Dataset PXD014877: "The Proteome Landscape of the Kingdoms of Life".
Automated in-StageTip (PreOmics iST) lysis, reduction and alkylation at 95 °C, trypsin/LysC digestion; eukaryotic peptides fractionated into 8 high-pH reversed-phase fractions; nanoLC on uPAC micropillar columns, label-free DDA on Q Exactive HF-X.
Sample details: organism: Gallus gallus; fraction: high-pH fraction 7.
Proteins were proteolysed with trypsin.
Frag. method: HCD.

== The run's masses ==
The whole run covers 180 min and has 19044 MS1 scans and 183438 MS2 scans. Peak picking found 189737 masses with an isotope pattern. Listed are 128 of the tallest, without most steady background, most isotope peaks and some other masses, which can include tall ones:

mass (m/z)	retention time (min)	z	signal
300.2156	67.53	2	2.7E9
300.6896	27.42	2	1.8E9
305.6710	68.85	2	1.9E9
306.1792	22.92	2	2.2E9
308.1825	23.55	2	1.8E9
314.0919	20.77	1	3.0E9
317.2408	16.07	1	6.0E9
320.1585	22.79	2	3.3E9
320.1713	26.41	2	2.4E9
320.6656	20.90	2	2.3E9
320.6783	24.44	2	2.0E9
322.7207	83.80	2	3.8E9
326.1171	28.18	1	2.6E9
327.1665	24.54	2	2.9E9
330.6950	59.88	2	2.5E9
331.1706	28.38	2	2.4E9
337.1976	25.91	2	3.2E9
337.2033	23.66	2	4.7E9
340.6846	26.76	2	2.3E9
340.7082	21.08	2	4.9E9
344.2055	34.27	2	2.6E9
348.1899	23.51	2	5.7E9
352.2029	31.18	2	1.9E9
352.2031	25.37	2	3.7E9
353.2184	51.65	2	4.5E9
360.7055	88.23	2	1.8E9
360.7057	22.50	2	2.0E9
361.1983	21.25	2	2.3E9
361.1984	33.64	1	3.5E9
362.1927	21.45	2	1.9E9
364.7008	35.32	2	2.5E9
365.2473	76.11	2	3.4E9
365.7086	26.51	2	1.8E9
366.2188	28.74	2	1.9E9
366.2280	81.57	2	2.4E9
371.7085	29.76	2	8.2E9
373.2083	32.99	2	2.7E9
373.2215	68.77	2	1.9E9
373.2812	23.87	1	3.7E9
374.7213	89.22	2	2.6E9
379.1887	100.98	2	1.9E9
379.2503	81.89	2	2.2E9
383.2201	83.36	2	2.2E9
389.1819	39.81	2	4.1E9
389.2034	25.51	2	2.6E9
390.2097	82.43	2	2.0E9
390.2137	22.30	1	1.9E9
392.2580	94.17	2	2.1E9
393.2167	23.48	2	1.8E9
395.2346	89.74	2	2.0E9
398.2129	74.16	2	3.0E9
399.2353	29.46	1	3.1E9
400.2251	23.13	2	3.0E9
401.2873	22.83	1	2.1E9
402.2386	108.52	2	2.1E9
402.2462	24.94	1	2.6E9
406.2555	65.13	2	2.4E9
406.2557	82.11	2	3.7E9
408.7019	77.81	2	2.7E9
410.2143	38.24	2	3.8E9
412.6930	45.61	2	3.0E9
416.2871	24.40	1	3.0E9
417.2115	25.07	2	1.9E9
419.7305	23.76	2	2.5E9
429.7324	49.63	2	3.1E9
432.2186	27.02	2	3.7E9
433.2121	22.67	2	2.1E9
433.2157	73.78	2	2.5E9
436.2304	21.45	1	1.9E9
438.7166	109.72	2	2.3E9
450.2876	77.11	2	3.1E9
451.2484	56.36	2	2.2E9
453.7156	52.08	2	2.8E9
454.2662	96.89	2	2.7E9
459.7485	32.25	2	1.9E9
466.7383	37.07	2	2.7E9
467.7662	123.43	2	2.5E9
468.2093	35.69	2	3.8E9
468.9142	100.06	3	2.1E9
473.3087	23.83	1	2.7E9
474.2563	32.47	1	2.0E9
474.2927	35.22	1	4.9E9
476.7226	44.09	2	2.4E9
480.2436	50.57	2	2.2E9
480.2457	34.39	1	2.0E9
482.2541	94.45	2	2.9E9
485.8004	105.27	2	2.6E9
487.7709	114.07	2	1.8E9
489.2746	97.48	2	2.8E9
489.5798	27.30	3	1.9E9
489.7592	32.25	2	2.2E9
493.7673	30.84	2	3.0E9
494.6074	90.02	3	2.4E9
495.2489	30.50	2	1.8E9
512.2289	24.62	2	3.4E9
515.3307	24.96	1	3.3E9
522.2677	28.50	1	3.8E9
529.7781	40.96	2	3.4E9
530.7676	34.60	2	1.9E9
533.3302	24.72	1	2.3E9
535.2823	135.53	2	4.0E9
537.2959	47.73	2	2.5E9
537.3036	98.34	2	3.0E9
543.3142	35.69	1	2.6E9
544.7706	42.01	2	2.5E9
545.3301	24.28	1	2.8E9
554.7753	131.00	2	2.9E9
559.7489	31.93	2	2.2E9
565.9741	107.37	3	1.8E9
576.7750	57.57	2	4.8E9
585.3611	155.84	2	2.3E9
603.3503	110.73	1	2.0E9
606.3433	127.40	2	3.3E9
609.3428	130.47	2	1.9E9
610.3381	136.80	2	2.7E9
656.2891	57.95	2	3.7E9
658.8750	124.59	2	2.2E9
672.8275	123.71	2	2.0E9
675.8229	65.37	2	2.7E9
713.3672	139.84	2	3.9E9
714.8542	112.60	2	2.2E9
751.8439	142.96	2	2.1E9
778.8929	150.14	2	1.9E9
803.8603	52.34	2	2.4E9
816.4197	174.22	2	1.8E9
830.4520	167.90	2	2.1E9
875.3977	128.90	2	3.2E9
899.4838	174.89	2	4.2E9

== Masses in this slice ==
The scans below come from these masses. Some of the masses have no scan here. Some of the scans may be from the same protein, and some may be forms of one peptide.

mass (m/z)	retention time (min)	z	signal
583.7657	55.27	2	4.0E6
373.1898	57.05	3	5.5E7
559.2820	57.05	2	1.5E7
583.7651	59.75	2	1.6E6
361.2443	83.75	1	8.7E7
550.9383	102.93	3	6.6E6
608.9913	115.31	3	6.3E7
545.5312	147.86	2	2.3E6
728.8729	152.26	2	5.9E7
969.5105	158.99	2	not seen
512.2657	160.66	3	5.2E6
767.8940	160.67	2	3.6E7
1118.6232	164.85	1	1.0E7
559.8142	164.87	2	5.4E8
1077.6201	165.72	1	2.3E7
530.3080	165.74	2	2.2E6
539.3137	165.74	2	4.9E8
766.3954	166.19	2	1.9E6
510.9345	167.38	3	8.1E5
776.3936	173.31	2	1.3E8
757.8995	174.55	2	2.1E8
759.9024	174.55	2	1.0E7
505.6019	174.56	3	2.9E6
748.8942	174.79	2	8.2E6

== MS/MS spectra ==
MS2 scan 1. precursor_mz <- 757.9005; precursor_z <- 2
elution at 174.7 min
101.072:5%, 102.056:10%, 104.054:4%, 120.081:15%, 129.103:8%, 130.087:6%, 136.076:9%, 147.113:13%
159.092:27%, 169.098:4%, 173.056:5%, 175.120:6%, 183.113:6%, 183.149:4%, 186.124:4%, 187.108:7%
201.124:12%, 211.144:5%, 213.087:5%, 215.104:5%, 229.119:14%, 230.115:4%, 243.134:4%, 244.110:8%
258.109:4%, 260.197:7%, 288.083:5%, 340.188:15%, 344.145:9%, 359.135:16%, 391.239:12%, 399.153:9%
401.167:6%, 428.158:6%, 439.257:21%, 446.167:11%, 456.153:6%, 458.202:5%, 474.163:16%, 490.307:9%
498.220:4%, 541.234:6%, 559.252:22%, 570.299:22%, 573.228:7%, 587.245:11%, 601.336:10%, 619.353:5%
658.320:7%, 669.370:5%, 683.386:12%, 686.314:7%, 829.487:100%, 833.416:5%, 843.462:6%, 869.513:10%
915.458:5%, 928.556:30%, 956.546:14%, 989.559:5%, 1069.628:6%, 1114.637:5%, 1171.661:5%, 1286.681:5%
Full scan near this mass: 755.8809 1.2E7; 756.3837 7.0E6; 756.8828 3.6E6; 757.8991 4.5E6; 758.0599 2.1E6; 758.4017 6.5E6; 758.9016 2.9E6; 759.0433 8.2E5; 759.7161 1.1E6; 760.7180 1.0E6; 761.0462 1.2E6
Peptide candidates:
1. LDDGWVPLEVMIK | 99%
Protein: Sjogren syndrome antigen B (SSB, A0A8V0ZTE2)
Assigned peaks: immonium E (102.056), immonium M (104.054), y1-18 (129.103), y1-17 (130.087), y1 (147.113), immonium W (159.092), int DG (173.056), int PL-28 (183.149), a2 (201.124), int PL (211.144), b2 (229.119), int LE (243.134), int GW (244.110), y2 (260.197), int DDG (288.083), int PLE (340.188), b3 (344.145), int DGW (359.135), y3 (391.239), b4 (401.167), int VPLE (439.257), int DGWV (458.202), int DDGW (474.163), y4 (490.307), a5 (559.252), int PLEVM (570.299), b5 (587.245), y5-18 (601.336), y5 (619.353), a6 (658.320), b6 (686.314), y7 (829.487), y8 (928.556), y9 (1114.637), y10 (1171.661), y11 (1286.681)

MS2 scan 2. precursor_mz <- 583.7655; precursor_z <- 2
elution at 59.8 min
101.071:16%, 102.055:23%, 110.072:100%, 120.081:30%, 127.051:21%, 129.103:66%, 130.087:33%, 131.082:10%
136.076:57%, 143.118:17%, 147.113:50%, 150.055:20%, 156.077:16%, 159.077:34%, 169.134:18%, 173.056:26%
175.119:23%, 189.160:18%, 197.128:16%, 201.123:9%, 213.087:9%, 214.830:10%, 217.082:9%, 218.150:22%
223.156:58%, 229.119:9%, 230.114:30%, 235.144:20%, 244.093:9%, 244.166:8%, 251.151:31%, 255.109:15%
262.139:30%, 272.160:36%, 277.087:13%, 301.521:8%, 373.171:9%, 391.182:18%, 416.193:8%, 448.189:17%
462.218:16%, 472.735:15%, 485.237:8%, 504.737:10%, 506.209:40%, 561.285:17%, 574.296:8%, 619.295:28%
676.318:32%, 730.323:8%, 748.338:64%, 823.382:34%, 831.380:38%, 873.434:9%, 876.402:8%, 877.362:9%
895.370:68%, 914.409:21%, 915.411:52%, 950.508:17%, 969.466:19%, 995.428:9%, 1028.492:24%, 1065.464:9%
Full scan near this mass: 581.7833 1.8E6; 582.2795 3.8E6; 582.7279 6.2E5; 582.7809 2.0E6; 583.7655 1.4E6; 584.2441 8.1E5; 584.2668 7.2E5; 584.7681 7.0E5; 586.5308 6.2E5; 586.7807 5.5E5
Peptide candidates:
1. TGLM(ox)EIN(deam)EDK | 99%
Protein: Sjogren syndrome antigen B (SSB, A0A8V0ZTE2)
Assigned peaks: immonium E (102.055), y1-18 (129.103), y1-17 (130.087), a2 (131.082), y1 (147.113), b2 (159.077), a3 (244.166), y2 (262.139), b3 (272.160), y3-18 (373.171), y3 (391.182), y7-64^2+ (416.193), y7^2+ (448.189), y8-64^2+ (472.735), y8^2+ (504.737), y4 (506.209), y5 (619.295), y6-18 (730.323), y6 (748.338), y7-18 (877.362), y7 (895.370), y9 (1065.464)

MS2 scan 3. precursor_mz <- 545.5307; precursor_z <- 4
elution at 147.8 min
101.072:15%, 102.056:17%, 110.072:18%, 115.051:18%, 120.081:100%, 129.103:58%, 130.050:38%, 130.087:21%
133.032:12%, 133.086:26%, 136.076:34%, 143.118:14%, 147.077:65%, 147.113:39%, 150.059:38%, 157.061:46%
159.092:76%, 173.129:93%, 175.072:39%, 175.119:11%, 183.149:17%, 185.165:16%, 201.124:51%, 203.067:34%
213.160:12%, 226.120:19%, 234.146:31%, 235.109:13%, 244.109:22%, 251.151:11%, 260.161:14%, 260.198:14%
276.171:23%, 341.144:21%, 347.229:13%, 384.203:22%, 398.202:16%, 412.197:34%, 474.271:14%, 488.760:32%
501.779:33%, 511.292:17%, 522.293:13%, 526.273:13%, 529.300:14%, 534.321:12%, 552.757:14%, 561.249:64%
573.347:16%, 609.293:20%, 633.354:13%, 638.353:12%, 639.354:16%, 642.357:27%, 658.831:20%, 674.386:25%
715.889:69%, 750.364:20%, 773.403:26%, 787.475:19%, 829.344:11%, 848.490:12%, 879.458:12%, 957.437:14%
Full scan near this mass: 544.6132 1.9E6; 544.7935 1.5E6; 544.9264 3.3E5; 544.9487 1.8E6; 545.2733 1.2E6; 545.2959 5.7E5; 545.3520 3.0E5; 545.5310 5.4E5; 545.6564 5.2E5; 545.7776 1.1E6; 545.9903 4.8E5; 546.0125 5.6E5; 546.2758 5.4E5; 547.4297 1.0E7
Peptide candidates:
1. YKDTELIVLFKEEYC(cam)TK | 90%
Protein: Sjogren syndrome antigen B (SSB, A0A8V0ZTE2)
Assigned peaks: immonium E (102.056), immonium F (120.081), y1-18 (129.103), y1-17 (130.087), immonium Y (136.076), y1 (147.113), b9-18^2+ (529.300), y8^2+ (552.757), y9^2+ (609.293), y10^2+ (658.831), b6 (750.364), y6 (829.344), y7 (957.437)

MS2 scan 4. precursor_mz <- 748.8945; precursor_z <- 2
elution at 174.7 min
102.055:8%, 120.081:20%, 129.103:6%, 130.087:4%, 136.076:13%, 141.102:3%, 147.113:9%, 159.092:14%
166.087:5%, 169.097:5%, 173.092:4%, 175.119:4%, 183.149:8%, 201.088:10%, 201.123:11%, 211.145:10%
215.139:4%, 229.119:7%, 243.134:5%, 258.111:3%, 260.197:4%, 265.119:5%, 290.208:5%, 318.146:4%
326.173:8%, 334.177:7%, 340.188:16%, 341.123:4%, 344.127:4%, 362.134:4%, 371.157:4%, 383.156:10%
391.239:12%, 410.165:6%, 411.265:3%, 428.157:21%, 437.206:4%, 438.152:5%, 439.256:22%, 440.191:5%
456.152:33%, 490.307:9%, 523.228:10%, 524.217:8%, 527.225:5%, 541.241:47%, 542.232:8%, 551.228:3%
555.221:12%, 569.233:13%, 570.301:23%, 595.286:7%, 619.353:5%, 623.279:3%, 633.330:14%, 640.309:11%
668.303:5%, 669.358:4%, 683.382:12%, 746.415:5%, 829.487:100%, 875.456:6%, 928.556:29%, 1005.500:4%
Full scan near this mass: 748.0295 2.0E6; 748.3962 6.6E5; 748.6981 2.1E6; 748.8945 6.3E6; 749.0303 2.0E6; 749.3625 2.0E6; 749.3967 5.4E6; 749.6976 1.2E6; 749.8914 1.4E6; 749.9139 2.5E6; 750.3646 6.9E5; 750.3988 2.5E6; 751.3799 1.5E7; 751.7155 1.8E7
Against scan 1, this peptide measures about 18.01 Da lighter. The peaks in common include scan 1's b2, y1, y2, y3, y4, y5, y7 and y8. Shifted by that mass: that scan's b4 to 383.156, b5 to 569.233, b6 to 668.303.
Peptide candidates:
1. LDD(-h2o)GWVPLEVMIK | 85%
Protein: Sjogren syndrome antigen B (SSB, A0A8V0ZTE2)
Assigned peaks: immonium E (102.055), y1-18 (129.103), y1-17 (130.087), y1 (147.113), immonium W (159.092), a2 (201.123), b2 (229.119), y2 (260.197), int PLE (340.188), int D(-h2o)GW (341.123), b4 (383.156), y3 (391.239), int VPLE (439.256), int D(-h2o)GWV (440.191), int DD(-h2o)GW (456.152), y4 (490.307), a5 (541.241), b5-18 (551.228), b5 (569.233), y5 (619.353), a6 (640.309), b6 (668.303), int PLEVMI (683.382), y7 (829.487), y8 (928.556)

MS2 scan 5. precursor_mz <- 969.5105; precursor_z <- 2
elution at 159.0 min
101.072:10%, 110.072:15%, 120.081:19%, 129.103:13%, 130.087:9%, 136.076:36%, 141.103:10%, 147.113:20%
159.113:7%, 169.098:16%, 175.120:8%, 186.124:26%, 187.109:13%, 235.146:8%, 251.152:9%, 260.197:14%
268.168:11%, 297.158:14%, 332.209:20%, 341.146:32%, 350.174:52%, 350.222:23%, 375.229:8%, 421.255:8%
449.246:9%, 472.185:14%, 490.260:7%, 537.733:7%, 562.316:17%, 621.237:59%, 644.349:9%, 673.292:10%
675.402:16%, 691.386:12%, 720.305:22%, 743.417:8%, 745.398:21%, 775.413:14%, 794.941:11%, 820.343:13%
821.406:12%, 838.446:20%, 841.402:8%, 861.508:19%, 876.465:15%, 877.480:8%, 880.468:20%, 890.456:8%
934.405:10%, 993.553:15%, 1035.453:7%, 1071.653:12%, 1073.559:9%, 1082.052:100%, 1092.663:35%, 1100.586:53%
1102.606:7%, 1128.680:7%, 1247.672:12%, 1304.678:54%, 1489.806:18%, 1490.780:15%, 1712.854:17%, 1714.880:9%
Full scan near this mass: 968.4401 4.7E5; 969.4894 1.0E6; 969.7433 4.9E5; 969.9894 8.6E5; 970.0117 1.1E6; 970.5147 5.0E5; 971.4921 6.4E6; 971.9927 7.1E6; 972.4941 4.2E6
Peptide candidates:
1. SVYVK(cam)GFPLDATLDDIK | 90%
Protein: Sjogren syndrome antigen B (SSB, A0A8V0ZTE2)
Assigned peaks: immonium F (120.081), y1-18 (129.103), y1-17 (130.087), immonium Y (136.076), y1 (147.113), a2 (159.113), b2-18 (169.098), b2 (187.109), y2 (260.197), b3 (350.174), y3 (375.229), b4 (449.246), y4 (490.260), b6 (691.386), y13^2+ (745.398), y7 (775.413), y14^2+ (794.941), b7-17 (821.406), b7 (838.446), y15^2+ (876.465), y8 (890.456), y10 (1100.586), y11 (1247.672), y12 (1304.678), y13 (1489.806)

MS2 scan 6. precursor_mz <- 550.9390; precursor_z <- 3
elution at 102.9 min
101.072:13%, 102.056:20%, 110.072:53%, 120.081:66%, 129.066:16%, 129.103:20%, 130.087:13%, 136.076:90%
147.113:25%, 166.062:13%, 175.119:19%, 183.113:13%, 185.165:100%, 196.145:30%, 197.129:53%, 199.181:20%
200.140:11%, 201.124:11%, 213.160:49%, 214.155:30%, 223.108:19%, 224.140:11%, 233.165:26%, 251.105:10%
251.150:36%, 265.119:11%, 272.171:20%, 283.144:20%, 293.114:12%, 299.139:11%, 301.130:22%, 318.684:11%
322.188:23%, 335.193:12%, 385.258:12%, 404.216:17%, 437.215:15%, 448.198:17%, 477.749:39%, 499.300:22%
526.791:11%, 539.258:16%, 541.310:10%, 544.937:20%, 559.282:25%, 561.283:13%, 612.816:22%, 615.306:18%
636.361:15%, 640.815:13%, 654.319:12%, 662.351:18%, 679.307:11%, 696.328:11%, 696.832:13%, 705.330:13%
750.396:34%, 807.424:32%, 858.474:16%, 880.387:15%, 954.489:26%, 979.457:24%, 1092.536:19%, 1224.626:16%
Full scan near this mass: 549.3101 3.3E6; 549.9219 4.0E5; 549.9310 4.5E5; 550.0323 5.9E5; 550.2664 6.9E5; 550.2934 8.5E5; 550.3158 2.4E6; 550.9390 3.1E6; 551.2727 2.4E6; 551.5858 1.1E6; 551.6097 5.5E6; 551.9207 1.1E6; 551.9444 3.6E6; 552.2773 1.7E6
Peptide candidates:
1. QIEYYFGNHNLPR | 99%
Protein: Sjogren syndrome antigen B (SSB, A0A8V0ZTE2)
Assigned peaks: a1 (101.072), immonium E (102.056), immonium H (110.072), immonium F (120.081), immonium Y (136.076), y1 (175.119), a2 (214.155), b2-18 (224.140), int EY-28 (265.119), y2 (272.171), int EY (293.114), y5^2+ (318.684), y3 (385.258), y7^2+ (404.216), y8^2+ (477.749), y4 (499.300), parent-18^3+ (544.937), y9^2+ (559.282), y5 (636.361), y10^2+ (640.815), b5-18 (679.307), y11-18^2+ (696.328), y11-18^2+ isotope (696.832), y11^2+ (705.330), y6 (750.396), y7 (807.424), y8 (954.489)

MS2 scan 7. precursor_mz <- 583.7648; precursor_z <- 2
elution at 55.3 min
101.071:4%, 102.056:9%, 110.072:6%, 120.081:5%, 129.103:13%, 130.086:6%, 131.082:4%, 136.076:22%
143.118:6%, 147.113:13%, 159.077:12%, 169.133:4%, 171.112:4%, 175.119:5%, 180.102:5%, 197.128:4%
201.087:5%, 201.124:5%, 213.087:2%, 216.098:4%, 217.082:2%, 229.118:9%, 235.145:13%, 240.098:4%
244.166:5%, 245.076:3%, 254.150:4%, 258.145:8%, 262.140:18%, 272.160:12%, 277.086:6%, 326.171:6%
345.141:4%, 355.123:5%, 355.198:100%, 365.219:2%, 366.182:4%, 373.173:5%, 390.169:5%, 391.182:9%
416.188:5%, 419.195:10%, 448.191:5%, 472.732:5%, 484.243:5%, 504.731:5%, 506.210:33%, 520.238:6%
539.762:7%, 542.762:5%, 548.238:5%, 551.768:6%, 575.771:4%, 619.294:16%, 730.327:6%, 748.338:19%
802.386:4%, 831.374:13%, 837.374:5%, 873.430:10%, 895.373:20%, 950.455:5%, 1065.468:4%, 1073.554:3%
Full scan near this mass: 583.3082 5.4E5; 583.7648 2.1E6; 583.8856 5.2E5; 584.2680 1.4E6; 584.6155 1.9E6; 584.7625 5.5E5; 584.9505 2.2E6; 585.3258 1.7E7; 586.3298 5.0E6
The same precursor as scan 2, but 4 min earlier. Shared peaks include that scan's y3, y4, y5, y6, y7, y7^2+, y8^2+ and y9.
Peptide candidates:
1. TGLM(ox)EIN(deam)EDK | 99%
Protein: Sjogren syndrome antigen B (SSB, A0A8V0ZTE2)
Assigned peaks: immonium E (102.056), y1-18 (129.103), y1-17 (130.086), a2 (131.082), y1 (147.113), b2 (159.077), a3 (244.166), b3-18 (254.150), y2 (262.140), b3 (272.160), b4-64 (355.198), y3-18 (373.173), int LM(ox)E (390.169), y3 (391.182), y7-64^2+ (416.188), b4 (419.195), y7^2+ (448.191), y8-64^2+ (472.732), b5-64 (484.243), y8^2+ (504.731), y4 (506.210), b5 (548.238), parent-64^2+ (551.768), y5 (619.294), y6-18 (730.327), y6 (748.338), y7-64 (831.374), y7 (895.373), y9 (1065.468)

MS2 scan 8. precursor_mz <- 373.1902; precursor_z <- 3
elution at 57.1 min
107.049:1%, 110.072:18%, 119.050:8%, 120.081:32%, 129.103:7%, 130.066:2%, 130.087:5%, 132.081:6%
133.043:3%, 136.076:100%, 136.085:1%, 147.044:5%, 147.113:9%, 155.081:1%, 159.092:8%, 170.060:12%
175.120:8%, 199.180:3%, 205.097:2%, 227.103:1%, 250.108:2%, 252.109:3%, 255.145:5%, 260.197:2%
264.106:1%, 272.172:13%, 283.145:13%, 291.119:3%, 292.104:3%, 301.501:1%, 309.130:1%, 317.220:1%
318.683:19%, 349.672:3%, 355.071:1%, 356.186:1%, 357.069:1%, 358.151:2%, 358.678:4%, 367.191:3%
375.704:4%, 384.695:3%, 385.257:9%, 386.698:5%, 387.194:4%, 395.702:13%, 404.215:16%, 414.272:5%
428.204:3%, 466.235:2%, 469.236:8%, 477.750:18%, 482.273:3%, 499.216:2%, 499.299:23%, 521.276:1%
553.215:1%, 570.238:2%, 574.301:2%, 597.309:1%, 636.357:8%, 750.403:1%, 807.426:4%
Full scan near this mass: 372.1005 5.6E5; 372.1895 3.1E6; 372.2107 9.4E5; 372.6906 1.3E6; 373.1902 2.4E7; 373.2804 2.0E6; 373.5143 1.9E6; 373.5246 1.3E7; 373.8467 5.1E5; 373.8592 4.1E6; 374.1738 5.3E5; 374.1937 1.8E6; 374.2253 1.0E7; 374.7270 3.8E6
Relative to scan 6, this peptide measures about 533.25 Da lighter. Shared peaks include scan 6's y3, y4, y5, y5^2+, y6, y7, y7^2+ and y8^2+.
Peptide candidates:
1. YFGNHNLPR | 99%
Protein: Sjogren syndrome antigen B (SSB, A0A8V0ZTE2)
Assigned peaks: immonium H (110.072), immonium F (120.081), immonium Y (136.076), y1 (175.120), int FG (205.097), int NH (252.109), y2-17 (255.145), y2 (272.172), a2 (283.145), int GNH (309.130), y5^2+ (318.683), b6-18^2+ (358.151), parent-18^3+ (367.191), y6^2+ (375.704), y3 (385.257), y7-17^2+ (395.702), y7^2+ (404.215), y8-17^2+ (469.236), y8^2+ (477.750), y4-17 (482.273), y4 (499.299), y5 (636.357), y6 (750.403), y7 (807.426)

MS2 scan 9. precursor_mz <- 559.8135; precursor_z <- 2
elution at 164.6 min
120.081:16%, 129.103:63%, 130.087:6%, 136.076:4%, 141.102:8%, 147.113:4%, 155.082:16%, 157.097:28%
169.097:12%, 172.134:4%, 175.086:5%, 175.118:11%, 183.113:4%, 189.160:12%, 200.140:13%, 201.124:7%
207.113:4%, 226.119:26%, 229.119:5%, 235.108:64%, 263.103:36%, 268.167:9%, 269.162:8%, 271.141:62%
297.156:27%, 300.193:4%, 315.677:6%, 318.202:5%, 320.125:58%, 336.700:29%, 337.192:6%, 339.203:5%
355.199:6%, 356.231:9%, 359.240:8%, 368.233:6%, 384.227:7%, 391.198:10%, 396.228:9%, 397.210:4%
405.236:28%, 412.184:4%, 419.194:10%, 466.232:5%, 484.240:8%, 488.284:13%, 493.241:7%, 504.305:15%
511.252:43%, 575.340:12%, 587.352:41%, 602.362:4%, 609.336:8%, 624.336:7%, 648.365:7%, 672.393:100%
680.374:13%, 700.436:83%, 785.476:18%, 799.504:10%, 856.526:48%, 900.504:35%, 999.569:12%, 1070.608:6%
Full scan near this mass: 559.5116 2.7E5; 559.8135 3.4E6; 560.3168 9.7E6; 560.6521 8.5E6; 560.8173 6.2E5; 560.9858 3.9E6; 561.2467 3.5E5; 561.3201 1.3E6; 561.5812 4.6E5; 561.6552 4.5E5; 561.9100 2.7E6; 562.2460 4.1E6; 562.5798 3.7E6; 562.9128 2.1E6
Peptide candidates:
1. DFGVIVEALR | 99%
Protein: Sjogren syndrome antigen B (SSB, A0A8V0ZTE2)
Assigned peaks: immonium F (120.081), y1 (175.118), a2 (235.108), b2 (263.103), b3 (320.125), y3 (359.240), a4 (391.198), b4 (419.194), y4 (488.284), y5 (587.352), y6 (700.436), y7 (799.504), y8 (856.526)

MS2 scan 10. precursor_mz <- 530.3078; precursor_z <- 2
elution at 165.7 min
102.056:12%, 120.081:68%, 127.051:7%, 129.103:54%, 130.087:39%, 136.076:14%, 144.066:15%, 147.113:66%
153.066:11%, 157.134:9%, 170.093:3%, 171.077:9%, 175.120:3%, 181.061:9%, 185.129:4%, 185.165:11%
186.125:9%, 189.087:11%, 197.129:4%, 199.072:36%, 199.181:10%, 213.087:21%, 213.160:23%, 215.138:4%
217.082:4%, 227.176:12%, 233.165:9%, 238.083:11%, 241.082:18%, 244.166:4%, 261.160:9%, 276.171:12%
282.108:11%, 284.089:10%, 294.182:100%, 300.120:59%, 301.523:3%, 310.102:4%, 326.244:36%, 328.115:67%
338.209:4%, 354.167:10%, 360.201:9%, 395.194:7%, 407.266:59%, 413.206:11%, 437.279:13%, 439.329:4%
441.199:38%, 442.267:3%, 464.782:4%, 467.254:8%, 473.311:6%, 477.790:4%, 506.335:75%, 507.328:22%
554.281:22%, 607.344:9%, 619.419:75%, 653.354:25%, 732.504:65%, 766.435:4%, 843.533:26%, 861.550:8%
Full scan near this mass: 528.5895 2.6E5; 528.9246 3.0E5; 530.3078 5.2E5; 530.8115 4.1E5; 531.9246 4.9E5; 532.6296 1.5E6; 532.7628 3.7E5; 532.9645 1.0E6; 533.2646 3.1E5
Peptide candidates:
1. D(-h2o)TELIVLFK | 55%
2. DT(-h2o)ELIVLFK | 35%
Positional isomers that this scan does not fully resolve.
Protein: Sjogren syndrome antigen B (SSB, A0A8V0ZTE2)
Assigned peaks (first sequence): immonium E (102.056), immonium F (120.081), y1-18 (129.103), y1-17 (130.087), y1 (147.113), a2 (171.077), b2-18 (181.061), int IV-28 (185.165), b2 (199.072), int LI-28 (199.181), int IV (213.160), int LI (227.176), int LF-28 (233.165), int LF (261.160), y2-18 (276.171), y2 (294.182), a3 (300.120), b3-18 (310.102), int LIV (326.244), b3 (328.115), y3 (407.266), a4 (413.206), int LIVL (439.329), b4 (441.199), int IVLF (473.311), y4 (506.335), b5 (554.281), y5 (619.419), b6 (653.354), y6 (732.504), b7 (766.435), y7-18 (843.533), y7 (861.550)

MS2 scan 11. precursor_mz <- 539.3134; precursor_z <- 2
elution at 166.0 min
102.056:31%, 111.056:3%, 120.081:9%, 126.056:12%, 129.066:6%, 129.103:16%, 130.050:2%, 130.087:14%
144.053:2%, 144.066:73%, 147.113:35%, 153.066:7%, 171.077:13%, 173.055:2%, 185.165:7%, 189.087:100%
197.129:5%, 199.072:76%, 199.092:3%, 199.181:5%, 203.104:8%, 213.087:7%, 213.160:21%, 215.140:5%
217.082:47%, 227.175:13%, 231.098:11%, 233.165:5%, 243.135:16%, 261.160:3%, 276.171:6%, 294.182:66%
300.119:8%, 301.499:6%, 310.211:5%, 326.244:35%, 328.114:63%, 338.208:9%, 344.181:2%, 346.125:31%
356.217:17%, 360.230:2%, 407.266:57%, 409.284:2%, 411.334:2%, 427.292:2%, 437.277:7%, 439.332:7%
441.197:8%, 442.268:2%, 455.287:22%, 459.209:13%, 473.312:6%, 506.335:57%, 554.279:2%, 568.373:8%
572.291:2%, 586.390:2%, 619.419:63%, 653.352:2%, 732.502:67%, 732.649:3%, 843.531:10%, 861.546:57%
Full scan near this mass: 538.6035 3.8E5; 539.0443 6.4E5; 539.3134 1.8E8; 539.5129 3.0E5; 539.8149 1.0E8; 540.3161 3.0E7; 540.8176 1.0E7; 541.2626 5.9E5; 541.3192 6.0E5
Peptide candidates:
1. DTELIVLFK | 99%
Protein: Sjogren syndrome antigen B (SSB, A0A8V0ZTE2)
Assigned peaks: immonium E (102.056), immonium F (120.081), y1-18 (129.103), y1-17 (130.087), y1 (147.113), int IV-28 (185.165), a2 (189.087), b2-18 (199.072), int LI-28 (199.181), int TE-28 (203.104), int TE-18 (213.087), int IV (213.160), int EL-28 (215.140), b2 (217.082), int LI (227.175), int TE (231.098), int LF-28 (233.165), int EL (243.135), int LF (261.160), y2-18 (276.171), y2 (294.182), y5^2+ (310.211), int LIV (326.244), b3-18 (328.114), int ELI-18 (338.208), int TEL (344.181), b3 (346.125), int ELI (356.217), int VLF (360.230), y3 (407.266), int LIVL (439.332), b4-18 (441.197), int ELIV (455.287), b4 (459.209), int IVLF (473.312), y4 (506.335), b5-18 (554.279), b5 (572.291), y5 (619.419), b6-18 (653.352), y6 (732.502), y7-18 (843.531), y7 (861.546)

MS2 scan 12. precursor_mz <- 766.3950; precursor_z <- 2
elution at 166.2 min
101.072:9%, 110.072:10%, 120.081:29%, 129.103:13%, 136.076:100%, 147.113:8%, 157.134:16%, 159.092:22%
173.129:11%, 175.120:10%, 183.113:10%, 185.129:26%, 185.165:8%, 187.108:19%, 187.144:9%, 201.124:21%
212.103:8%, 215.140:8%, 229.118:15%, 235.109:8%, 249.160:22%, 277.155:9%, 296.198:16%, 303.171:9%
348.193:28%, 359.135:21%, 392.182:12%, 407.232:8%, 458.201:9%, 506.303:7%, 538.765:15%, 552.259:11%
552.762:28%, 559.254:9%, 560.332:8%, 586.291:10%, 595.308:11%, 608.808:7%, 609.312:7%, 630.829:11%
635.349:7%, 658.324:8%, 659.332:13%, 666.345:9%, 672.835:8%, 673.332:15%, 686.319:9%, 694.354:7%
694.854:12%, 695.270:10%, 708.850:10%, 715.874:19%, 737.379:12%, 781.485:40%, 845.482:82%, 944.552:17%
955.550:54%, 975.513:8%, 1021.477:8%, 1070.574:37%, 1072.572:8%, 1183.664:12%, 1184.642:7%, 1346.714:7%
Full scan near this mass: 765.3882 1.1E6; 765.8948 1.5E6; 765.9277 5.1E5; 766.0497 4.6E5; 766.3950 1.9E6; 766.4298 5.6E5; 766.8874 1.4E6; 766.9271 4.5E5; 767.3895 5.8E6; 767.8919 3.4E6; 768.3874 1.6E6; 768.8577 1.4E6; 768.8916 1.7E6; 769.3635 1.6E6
Peptide candidates:
1. LDDGWVPLEVM(ox)IK via the M+1 peak | 99%
Protein: Sjogren syndrome antigen B (SSB, A0A8V0ZTE2)
Assigned peaks: y1-18 (129.103), y1 (147.113), immonium W (159.092), a2 (201.124), b2 (229.118), y3 (407.232), y4 (506.303), y5 (635.349), a6 (658.324), a6 isotope (659.332), b6 (686.319), y7-64 (781.485), y7 (845.482), y8 (944.552)

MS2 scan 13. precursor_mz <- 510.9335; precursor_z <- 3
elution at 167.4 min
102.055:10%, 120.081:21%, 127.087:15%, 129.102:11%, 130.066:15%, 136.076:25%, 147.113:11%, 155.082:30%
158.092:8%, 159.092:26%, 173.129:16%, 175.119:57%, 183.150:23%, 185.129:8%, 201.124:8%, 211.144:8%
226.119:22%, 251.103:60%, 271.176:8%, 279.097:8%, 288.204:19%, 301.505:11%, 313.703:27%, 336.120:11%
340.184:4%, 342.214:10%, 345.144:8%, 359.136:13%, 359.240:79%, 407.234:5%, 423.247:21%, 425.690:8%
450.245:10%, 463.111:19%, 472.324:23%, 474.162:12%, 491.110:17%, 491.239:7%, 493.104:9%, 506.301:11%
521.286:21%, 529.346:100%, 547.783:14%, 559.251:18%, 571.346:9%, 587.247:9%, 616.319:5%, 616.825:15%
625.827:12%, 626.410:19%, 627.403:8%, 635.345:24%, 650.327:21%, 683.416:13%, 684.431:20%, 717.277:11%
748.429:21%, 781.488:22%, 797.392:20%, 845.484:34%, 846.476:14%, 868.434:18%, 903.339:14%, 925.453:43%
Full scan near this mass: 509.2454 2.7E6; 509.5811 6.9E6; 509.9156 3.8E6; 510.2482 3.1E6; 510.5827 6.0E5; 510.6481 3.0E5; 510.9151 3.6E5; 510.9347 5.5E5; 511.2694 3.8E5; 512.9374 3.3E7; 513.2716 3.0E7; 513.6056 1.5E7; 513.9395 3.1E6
Against scan 1, the neutral mass is about 15.99 Da heavier. Recurring here: scan 1's b5 and y1. Shifted by that mass: scan 1's y3 to 407.234, y4 to 506.301, y5 to 635.345, y7 to 845.484.
Peptide candidates:
1. LDDGWVPLEVM(ox)IK | 90%
Protein: Sjogren syndrome antigen B (SSB, A0A8V0ZTE2)
Assigned peaks: immonium E (102.055), y1-18 (129.102), y1 (147.113), immonium W (159.092), a2 (201.124), y3 (407.234), y7^2+ (423.247), y4 (506.301), a5 (559.251), y5-64 (571.346), b5 (587.247), y5 (635.345), y6-64 (684.431), y6 (748.429), y7-64 (781.488), y7 (845.484)

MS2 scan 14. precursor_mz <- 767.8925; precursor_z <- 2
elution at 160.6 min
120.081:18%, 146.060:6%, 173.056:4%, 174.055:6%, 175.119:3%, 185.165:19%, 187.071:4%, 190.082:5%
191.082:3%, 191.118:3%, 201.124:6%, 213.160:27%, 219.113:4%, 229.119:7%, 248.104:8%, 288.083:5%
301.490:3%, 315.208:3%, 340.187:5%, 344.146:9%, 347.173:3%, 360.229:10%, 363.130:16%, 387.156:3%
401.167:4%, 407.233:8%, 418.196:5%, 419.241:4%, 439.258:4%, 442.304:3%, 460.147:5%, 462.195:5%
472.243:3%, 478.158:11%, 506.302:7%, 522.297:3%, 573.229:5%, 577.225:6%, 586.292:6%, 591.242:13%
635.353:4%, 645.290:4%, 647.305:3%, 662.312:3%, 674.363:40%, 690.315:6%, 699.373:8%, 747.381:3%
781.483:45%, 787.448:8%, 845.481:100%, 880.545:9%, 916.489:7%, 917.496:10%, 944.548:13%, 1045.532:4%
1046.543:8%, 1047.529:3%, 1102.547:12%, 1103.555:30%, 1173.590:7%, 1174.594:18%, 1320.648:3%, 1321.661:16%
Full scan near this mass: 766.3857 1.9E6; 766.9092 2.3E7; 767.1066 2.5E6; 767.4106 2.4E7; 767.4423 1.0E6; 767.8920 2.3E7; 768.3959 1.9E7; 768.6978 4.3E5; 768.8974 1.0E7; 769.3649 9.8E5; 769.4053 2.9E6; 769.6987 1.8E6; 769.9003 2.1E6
Relative to scan 13, this peptide measures about 3.99 Da heavier. Recurring here: that scan's y3, y4 and y7. Shifted by that mass: scan 13's b5 to 591.242.
Peptide candidates:
1. LDDGW(kyn)VPLEVM(ox)IK | 90%
Protein: Sjogren syndrome antigen B (SSB, A0A8V0ZTE2)
Assigned peaks: a2 (201.124), b2 (229.119), int DDG (288.083), int PLE (340.187), b3 (344.146), int GW(kyn)V (347.173), int DGW(kyn) (363.130), b4 (401.167), y3 (407.233), int VPLE (439.258), y4-64 (442.304), int DDGW(kyn) (478.158), y4 (506.302), b5-18 (573.229), int PLEVM(ox) (586.292), b5 (591.242), a6 (662.312), b6 (690.315), int PLEVM(ox)I (699.373), y7-64 (781.483), y7 (845.481), y8 (944.548)

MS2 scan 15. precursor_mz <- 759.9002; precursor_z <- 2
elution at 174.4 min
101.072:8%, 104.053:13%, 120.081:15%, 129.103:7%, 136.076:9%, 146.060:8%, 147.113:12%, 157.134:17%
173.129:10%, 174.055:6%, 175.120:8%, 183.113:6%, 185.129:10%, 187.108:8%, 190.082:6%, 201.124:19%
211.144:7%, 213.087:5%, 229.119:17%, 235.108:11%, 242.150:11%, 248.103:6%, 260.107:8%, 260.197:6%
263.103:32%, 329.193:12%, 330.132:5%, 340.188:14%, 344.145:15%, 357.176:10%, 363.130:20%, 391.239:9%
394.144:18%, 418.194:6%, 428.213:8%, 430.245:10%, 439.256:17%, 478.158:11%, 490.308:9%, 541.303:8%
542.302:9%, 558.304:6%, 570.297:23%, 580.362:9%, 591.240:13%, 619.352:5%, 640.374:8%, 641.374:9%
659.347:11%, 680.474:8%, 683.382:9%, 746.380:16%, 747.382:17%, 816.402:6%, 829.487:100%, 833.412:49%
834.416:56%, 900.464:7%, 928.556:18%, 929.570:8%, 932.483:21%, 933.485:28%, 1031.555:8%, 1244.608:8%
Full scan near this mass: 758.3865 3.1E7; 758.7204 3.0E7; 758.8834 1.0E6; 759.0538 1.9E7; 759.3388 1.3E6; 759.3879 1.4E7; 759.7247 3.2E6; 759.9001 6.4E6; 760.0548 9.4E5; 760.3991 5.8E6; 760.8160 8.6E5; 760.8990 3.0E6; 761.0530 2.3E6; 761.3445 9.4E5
Relative to scan 1, this peptide measures about 4.00 Da heavier. The peaks in common include that scan's b3, y1, y2, y3, y4, y5, y7 and y8. Moved by the same mass: that scan's b5 to 591.240.
Peptide candidates:
1. LDDGW(kyn)VPLEVMIK | 90%
Protein: Sjogren syndrome antigen B (SSB, A0A8V0ZTE2)
Assigned peaks: immonium M (104.053), y1-18 (129.103), y1 (147.113), a2 (201.124), b2 (229.119), y2 (260.197), int PLE (340.188), b3 (344.145), int DGW(kyn) (363.130), y3 (391.239), int VPLE (439.256), int DDGW(kyn) (478.158), y4 (490.308), int PLEVM (570.297), b5 (591.240), y5 (619.352), int PLEVMI (683.382), y7 (829.487), y8 (928.556)

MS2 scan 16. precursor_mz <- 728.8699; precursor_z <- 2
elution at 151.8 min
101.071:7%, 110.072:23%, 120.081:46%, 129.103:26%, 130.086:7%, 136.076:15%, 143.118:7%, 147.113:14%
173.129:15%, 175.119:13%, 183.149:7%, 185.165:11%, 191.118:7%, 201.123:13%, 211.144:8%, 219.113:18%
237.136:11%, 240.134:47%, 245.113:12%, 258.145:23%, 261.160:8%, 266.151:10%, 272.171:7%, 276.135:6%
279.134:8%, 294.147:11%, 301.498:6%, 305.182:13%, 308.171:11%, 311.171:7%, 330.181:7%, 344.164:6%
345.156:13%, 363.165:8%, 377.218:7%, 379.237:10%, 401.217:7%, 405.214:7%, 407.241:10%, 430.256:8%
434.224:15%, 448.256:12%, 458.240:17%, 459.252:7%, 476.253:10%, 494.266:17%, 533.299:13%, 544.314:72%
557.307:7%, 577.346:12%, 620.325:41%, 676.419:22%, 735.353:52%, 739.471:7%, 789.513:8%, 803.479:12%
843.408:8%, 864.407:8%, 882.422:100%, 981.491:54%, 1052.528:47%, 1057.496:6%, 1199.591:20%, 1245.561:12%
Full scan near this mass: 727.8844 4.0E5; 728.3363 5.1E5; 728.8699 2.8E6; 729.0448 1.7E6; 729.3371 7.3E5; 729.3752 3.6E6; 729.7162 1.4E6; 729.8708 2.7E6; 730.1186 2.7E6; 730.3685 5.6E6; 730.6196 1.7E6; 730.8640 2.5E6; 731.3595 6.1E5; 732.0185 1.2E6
Peptide candidates:
1. GSIFAVFDSVESAK | 99%
Protein: Sjogren syndrome antigen B (SSB, A0A8V0ZTE2)
Assigned peaks: immonium F (120.081), y1-18 (129.103), y1-17 (130.086), y1 (147.113), int FA-28 (191.118), y2-17 (201.123), int FA (219.113), b3-18 (240.134), b3 (258.145), int IF (261.160), y3 (305.182), a4 (377.218), b4 (405.214), y4 (434.224), a5 (448.256), b5-18 (458.240), b5 (476.253), y5 (533.299), b6-18 (557.307), y6 (620.325), y7 (735.353), y8-18 (864.407), y8 (882.422), y9 (981.491), y10 (1052.528), y11 (1199.591)

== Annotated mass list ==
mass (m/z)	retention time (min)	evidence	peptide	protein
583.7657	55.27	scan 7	TGLM(ox)EIN(deam)EDK	SSB
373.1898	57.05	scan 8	YFGNHNLPR	SSB
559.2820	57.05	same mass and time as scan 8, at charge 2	YFGNHNLPR	SSB
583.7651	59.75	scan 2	TGLM(ox)EIN(deam)EDK	SSB
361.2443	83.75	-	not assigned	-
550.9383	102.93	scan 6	QIEYYFGNHNLPR	SSB
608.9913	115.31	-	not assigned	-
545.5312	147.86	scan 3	YKDTELIVLFKEEYC(cam)TK	SSB
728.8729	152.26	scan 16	GSIFAVFDSVESAK	SSB
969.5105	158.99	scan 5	SVYVK(cam)GFPLDATLDDIK	SSB
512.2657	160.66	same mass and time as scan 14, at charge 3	LDDGW(kyn)VPLEVM(ox)IK	SSB
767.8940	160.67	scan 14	LDDGW(kyn)VPLEVM(ox)IK	SSB
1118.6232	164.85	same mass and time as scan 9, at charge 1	DFGVIVEALR	SSB
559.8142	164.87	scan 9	DFGVIVEALR	SSB
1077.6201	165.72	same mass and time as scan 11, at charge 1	DTELIVLFK	SSB
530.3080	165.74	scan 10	D(-h2o)TELIVLFK (site uncertain)	SSB
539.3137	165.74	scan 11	DTELIVLFK	SSB
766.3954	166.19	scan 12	LDDGWVPLEVM(ox)IK via the M+1 peak	SSB
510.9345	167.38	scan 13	LDDGWVPLEVM(ox)IK	SSB
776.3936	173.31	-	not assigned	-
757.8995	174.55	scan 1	LDDGWVPLEVMIK	SSB
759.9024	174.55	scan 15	LDDGW(kyn)VPLEVMIK	SSB
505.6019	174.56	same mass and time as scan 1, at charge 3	LDDGWVPLEVMIK	SSB
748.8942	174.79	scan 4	LDD(-h2o)GWVPLEVMIK	SSB

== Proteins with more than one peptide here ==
- Scans 1, 2, 3, 4, 5, 6, 7, 8, 9, 10, 11, 12, 13, 14, 15 and 16: 9 peptides of Sjogren syndrome antigen B (SSB, A0A8V0ZTE2). These scans cover residues 20-32, 42-54, 64-73, 77-86, 112-128, 152-165 and 175-191 of its 404 residues.